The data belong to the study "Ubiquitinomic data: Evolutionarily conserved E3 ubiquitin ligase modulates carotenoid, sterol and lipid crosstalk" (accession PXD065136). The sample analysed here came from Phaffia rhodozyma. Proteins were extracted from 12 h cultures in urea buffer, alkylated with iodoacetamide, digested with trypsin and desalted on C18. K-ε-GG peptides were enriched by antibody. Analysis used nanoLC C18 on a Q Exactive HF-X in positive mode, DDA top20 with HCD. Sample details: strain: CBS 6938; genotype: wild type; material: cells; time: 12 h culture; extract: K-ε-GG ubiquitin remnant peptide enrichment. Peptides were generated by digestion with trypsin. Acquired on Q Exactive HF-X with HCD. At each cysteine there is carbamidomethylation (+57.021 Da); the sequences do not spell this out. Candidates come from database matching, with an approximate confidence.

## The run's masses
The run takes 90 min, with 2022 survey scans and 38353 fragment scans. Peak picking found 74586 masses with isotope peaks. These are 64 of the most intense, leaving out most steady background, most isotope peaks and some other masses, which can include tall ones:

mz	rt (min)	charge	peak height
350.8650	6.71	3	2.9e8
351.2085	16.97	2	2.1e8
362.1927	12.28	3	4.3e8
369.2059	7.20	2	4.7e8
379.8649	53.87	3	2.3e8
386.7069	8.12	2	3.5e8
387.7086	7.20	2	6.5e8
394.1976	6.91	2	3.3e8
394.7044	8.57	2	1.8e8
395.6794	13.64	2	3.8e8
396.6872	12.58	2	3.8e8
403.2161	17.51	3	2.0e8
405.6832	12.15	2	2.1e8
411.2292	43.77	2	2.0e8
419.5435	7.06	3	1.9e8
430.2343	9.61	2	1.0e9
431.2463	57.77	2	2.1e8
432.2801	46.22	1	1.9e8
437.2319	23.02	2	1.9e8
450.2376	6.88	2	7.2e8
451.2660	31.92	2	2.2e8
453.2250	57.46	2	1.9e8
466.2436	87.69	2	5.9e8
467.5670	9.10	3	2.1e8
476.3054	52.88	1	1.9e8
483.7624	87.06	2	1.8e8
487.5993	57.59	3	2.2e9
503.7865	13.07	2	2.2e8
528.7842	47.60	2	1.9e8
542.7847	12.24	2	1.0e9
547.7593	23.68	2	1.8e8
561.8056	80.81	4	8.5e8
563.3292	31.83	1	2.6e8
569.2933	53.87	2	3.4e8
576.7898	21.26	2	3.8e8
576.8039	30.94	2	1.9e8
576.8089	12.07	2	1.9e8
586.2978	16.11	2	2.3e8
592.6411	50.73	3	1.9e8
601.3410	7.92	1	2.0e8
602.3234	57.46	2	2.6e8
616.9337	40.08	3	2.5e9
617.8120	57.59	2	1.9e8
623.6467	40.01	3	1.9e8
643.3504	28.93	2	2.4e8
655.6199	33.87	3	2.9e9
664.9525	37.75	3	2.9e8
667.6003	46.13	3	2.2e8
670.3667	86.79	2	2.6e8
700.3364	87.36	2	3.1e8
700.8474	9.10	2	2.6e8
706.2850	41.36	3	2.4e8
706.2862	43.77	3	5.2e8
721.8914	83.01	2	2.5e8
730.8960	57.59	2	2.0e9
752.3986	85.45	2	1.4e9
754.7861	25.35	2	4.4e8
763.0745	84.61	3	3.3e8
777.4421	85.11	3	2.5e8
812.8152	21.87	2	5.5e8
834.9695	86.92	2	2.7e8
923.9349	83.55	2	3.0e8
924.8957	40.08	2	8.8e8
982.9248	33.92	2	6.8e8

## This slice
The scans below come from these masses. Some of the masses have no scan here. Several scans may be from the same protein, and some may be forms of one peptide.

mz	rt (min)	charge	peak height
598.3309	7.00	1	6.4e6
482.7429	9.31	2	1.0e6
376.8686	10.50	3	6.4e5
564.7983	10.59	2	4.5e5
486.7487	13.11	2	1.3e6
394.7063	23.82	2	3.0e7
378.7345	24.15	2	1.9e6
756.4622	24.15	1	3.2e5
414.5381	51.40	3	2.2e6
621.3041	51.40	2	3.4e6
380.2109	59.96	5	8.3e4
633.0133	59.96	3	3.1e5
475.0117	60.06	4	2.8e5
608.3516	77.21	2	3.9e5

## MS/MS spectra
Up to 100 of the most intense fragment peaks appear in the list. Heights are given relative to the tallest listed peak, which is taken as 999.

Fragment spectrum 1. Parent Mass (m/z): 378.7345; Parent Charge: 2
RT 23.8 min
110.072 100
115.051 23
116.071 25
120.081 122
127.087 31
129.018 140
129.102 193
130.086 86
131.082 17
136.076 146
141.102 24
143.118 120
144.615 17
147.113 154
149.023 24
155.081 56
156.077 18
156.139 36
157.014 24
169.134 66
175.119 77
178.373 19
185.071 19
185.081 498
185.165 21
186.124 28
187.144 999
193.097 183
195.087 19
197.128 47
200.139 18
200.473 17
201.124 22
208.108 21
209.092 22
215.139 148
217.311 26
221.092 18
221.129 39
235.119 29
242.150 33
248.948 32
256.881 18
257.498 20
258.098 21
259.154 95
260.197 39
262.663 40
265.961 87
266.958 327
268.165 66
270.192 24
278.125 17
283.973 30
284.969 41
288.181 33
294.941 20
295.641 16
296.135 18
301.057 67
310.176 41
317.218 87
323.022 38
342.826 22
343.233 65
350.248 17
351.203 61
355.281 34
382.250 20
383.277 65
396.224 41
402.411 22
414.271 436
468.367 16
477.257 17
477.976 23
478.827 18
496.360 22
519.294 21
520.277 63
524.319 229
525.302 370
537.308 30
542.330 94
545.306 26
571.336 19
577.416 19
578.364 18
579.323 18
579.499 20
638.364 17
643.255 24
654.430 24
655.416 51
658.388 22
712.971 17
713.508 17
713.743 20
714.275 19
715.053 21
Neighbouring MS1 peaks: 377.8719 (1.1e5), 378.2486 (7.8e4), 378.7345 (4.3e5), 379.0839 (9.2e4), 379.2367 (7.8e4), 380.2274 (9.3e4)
Suggested sequence: TLQPGLK (99%)
What each peak is: a2+ = 187.144, y4+ = 414.271, y5-NH3+ = 525.302, y1-H2O+ = 129.102, y1+ = 147.113, b2+ = 215.139, y5+ = 542.330, y3+ = 317.218, y1-NH3+ = 130.086, internal PGL = 268.165, y6+ = 655.416, b2-H2O+ = 197.128, internal LQPG = 396.224, y2+ = 260.197

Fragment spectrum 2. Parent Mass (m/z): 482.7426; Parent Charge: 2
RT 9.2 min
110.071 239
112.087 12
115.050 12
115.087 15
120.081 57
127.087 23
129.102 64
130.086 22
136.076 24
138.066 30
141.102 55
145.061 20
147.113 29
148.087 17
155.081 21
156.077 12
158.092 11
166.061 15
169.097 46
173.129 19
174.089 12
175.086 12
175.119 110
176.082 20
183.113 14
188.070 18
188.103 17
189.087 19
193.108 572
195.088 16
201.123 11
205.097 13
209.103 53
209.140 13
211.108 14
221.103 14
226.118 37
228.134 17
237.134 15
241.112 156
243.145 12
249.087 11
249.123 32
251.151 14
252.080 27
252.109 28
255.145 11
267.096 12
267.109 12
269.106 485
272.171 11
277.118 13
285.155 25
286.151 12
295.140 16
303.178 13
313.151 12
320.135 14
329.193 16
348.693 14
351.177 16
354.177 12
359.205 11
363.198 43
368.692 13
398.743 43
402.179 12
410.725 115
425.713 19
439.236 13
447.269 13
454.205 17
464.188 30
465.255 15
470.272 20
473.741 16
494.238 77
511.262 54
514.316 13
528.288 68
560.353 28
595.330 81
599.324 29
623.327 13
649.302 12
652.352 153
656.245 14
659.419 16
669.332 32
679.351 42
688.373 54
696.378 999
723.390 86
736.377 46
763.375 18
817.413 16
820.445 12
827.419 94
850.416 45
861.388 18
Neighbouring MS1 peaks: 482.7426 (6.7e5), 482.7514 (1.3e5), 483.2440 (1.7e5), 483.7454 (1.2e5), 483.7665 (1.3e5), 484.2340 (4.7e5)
Suggested sequence: HMPAPQQR (99%)
What each peak is: y6+ = 696.378, b2+ = 269.106, imm(H) = 110.071, a2+ = 241.112, y1+ = 175.119, y7+ = 827.419, y4+ = 528.288, internal PA-CO = 141.102, y4-NH3+ = 511.262, internal PA = 169.097, y6-NH3+ = 679.351, internal PQ = 226.118, y5+ = 599.324, precursor-H2O++ = 473.741, y6++ = 348.693, y2+ = 303.178, y2-NH3+ = 286.151, internal PQQ = 354.177, imm(R-NH3) = 112.087, y1-NH3+ = 158.092

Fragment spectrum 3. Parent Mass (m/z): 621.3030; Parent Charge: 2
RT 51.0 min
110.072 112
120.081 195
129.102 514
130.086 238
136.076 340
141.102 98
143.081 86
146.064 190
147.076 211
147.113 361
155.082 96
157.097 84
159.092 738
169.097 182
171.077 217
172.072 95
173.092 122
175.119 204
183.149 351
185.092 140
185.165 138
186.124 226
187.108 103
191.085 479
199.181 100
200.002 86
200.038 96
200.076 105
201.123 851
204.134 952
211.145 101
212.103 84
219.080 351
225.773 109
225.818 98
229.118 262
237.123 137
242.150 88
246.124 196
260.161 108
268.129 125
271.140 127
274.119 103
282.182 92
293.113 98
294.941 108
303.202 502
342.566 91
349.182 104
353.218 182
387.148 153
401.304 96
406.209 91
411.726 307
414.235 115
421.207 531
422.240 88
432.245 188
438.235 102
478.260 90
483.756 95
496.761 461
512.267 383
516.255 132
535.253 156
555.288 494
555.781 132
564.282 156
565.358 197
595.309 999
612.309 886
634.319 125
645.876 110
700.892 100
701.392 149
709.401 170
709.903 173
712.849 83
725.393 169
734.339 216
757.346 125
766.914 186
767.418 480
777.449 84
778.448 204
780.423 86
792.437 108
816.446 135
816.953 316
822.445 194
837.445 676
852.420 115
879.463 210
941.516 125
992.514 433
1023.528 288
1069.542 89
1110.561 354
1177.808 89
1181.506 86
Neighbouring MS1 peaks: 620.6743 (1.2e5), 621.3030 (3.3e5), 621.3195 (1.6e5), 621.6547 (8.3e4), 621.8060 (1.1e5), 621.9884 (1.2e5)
Suggested sequence: MSWK(+114.04)YEVGK (99%)
What each peak is: y5+ = 595.309, y2+ = 204.134, imm(W) = 159.092, y6+ = 837.445, y1-H2O+ = 129.102, y3+ = 303.202, a2+ = 191.085, y7++ = 512.267, y1+ = 147.113, y8+ = 1110.561, b2+ = 219.080, imm(Y) = 136.076, y7+ = 1023.528, y1-NH3+ = 130.086, y2-H2O+ = 186.124, y4+ = 432.245, internal K(+114.04)YE = 535.253, b3-H2O+ = 387.148, y8++ = 555.781, internal SWK(+114.04) = 516.255, internal K(+114.04)YEV = 634.319, y4-H2O+ = 414.235, y2-NH3+ = 187.108

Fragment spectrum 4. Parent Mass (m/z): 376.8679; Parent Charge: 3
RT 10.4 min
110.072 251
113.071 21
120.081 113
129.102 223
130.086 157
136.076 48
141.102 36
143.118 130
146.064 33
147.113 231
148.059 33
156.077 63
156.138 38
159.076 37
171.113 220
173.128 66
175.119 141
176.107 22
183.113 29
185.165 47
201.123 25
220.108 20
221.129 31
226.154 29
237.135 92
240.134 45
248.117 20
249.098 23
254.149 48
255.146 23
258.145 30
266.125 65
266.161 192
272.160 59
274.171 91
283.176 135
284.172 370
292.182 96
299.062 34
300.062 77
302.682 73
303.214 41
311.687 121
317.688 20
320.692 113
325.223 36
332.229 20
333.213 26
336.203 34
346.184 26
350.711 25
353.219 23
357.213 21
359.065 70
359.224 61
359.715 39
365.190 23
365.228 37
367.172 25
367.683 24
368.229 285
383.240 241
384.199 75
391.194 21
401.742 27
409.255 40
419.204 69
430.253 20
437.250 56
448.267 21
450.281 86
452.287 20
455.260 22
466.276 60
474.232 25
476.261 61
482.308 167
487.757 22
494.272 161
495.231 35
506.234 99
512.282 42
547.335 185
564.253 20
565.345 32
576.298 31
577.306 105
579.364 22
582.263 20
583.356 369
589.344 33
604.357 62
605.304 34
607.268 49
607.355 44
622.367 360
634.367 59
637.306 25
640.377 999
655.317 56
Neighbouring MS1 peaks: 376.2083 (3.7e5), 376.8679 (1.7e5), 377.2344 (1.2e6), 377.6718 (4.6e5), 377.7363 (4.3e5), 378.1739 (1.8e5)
Suggested sequence: HQTQSPFKR (90%)
What each peak is: imm(H) = 110.072, y4+ = 547.335, y1+ = 175.119, imm(F) = 120.081, y4++ = 274.171, y3+ = 450.281, b2+ = 266.125, y5+ = 634.367, y2+ = 303.214, b4+ = 495.231, b3+ = 367.172, b2-NH3+ = 249.098, y8-NH3++ = 487.757, b5-H2O+ = 564.253, y5++ = 317.688, b5+ = 582.263, b4++ = 248.117
Looks chimeric with: LGTVVHK/2 at m/z 377.23, with y1+ = 147.113, b2+ = 171.113, b3+ = 272.160, y2+ = 284.172, y3+ = 383.240, y4+ = 482.308, y5+ = 583.356, b6+ = 607.355, y6+ = 640.377

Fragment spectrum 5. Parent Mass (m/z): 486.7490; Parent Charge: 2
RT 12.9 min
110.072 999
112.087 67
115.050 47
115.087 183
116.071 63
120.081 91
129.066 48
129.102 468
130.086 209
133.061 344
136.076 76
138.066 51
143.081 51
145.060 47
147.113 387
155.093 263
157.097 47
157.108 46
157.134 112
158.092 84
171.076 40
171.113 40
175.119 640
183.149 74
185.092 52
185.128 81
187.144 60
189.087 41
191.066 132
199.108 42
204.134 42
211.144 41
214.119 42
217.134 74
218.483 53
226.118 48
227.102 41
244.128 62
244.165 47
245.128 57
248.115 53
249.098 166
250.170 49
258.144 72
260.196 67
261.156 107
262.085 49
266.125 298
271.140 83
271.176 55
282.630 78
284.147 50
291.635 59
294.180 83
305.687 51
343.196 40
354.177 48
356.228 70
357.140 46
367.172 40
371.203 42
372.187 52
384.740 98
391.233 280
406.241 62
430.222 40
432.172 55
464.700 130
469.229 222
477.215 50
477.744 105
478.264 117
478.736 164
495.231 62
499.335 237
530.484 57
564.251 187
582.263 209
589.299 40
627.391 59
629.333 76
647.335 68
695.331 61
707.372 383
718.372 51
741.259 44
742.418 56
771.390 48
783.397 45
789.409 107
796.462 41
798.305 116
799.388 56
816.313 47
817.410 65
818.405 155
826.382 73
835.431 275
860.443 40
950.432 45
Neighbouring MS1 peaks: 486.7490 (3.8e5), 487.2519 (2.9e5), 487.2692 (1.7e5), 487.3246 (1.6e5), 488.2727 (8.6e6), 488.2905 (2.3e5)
Against scan 4, the neutral mass is about 156.10 Da lighter. Recurring here: scan 4's b2+, b3+, b4+ and b5+. Shifted by that mass: scan 4's y2+ to 147.113 (y1+ here), y3+ to 294.180 (y2+ here), y4+ to 391.233 (y3+ here), y5+ to 478.264 (y4+ here).
Suggested sequence: HQTQSPFK (99%)
What each peak is: imm(H) = 110.072, y1-H2O+ = 129.102, y1+ = 147.113, y6+ = 707.372, b2+ = 266.125, y3+ = 391.233, y7+ = 835.431, b5+ = 582.263, y1-NH3+ = 130.086, b5-H2O+ = 564.251, b2-NH3+ = 249.098, y7-NH3+ = 818.405, y4+ = 478.264, precursor-H2O++ = 477.744, imm(F) = 120.081, y2+ = 294.180, b5-H2O++ = 282.630, internal PF-CO = 217.134, b7+ = 826.382, b4+ = 495.231, b5++ = 291.635, internal PF = 245.128, internal SP = 185.092, b4-H2O+ = 477.215, internal SP-CO = 157.097, b3+ = 367.172, y5-NH3+ = 589.299

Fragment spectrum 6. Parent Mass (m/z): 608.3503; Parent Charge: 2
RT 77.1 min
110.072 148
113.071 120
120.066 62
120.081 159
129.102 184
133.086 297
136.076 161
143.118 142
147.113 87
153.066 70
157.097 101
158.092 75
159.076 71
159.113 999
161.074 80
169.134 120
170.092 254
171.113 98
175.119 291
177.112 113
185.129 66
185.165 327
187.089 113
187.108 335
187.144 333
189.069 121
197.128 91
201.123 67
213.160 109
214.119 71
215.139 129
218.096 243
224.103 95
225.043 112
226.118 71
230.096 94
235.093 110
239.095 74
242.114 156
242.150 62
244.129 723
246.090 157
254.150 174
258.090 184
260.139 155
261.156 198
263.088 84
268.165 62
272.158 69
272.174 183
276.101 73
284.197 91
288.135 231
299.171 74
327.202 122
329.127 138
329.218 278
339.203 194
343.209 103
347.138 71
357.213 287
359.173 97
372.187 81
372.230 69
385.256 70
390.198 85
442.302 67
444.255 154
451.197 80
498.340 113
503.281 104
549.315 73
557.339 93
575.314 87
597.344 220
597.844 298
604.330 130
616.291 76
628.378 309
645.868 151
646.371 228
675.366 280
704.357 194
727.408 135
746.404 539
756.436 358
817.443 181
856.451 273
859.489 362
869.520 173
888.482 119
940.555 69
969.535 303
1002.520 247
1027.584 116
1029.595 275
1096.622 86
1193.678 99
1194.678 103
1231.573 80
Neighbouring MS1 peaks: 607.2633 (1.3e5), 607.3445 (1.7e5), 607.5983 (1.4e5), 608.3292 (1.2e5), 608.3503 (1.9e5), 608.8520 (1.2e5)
Suggested sequence: SVGLIAATLENK (99%)
What each peak is: a2+ = 159.113, b3+ = 244.129, y7+ = 746.404, y8+ = 859.489, b2+ = 187.108, b4+ = 357.213, y6+ = 675.366, a4+ = 329.218, y10+ = 1029.595, y2+ = 261.156, b4-H2O+ = 339.203, y1-H2O+ = 129.102, y5+ = 604.330, y4+ = 503.281, internal GLI = 284.197, y1+ = 147.113, y3+ = 390.198, y3-H2O+ = 372.187, b3-H2O+ = 226.118
Looks chimeric with: NMLENDILPR/2 at m/z 607.81, with y1+ = 175.119, b2+ = 246.090, y2+ = 272.174, b3+ = 359.173, y3+ = 385.256, y4+ = 498.340, y6+ = 727.408, y7+ = 856.451, y8+ = 969.535

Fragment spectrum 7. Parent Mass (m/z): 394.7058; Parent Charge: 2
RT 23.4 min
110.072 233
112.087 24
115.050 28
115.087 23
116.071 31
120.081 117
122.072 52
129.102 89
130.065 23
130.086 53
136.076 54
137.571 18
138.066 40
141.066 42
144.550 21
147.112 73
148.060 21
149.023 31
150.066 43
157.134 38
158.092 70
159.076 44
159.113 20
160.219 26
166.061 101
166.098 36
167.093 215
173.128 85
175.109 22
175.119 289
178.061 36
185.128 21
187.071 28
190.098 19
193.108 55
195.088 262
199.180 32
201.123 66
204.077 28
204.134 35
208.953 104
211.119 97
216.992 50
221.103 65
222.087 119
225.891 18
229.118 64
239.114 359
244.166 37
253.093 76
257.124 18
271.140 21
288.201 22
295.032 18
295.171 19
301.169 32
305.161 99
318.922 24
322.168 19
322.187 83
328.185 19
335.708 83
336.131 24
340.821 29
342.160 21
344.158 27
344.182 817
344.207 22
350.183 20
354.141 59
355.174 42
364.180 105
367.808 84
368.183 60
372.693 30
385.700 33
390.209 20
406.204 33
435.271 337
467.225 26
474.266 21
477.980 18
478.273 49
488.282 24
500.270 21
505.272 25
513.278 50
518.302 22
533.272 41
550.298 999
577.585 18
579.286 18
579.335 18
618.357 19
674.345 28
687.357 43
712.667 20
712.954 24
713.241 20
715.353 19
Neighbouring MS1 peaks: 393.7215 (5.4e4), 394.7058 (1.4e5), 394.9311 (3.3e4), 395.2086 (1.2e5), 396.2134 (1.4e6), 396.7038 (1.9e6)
Suggested sequence: no reliable match

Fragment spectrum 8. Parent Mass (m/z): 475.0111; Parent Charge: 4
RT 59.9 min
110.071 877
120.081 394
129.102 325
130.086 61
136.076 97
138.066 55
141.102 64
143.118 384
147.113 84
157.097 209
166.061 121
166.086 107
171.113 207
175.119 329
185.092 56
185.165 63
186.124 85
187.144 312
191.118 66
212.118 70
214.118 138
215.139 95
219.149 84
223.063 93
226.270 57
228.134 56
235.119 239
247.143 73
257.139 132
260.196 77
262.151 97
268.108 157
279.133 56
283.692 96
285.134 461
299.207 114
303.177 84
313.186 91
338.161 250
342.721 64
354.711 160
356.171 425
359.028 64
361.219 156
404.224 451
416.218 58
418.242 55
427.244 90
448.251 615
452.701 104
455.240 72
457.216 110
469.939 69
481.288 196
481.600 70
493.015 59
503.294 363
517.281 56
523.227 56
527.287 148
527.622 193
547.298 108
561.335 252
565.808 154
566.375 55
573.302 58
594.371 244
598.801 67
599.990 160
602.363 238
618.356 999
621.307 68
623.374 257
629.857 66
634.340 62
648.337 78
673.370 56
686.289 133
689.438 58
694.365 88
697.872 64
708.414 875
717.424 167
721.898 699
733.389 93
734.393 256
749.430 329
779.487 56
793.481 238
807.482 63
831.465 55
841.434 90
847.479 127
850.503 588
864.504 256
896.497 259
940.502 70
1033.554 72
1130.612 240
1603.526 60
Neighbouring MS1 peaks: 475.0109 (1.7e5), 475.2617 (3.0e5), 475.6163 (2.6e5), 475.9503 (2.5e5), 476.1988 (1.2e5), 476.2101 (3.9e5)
Suggested sequence: VAFHPSKPHFFVVTQR (99%)
What each peak is: imm(H) = 110.071, y12++ = 721.898, y3+ = 404.224, internal AFH = 356.171, imm(F) = 120.081, a2+ = 143.118, y4+ = 503.294, y1+ = 175.119, y6+ = 749.430, y7+ = 896.497, y9+ = 1130.612, y5+ = 602.363, b2+ = 171.113, y13+++ isotope = 527.622, y15+++ = 599.990, y9++ = 565.808, y13+++ = 527.287, internal PSKPH = 547.298, internal PSK = 313.186, a4+ = 427.244, internal PSKPHF = 694.365, y2+ = 303.177, b11++ = 648.337, b4+ = 455.240, y8+ = 1033.554, y12+++ = 481.600, y10++ = 629.857, b12++ = 697.872, y8++ = 517.281, y11++ = 673.370

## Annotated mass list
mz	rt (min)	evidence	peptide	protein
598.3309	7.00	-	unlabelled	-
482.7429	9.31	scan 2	HMPAPQQR	ERB1
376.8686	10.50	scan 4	HQTQSPFKR	ERB1
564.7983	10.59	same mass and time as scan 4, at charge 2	HQTQSPFKR	ERB1
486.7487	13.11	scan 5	HQTQSPFK	ERB1
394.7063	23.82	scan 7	unlabelled	-
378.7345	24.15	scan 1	TLQPGLK	ERB1
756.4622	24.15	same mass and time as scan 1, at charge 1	TLQPGLK	ERB1
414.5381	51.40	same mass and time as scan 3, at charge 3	MSWK(+114.04)YEVGK	ERB1
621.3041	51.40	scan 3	MSWK(+114.04)YEVGK	ERB1
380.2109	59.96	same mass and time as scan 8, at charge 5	VAFHPSKPHFFVVTQR	ERB1
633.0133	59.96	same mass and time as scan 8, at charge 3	VAFHPSKPHFFVVTQR	ERB1
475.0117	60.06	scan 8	VAFHPSKPHFFVVTQR	ERB1
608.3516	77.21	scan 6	SVGLIAATLENK	ERB1

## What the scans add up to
- Scans 1, 2, 3, 4, 5, 6 and 8: 7 peptides of Ribosome biogenesis protein ERB1 (ERB1, A0A0F7SWT5, Phaffia rhodozyma). These scans cover residues 375-382, 524-532, 545-556, 651-659, 667-682 and 697-703 of its 1443 residues.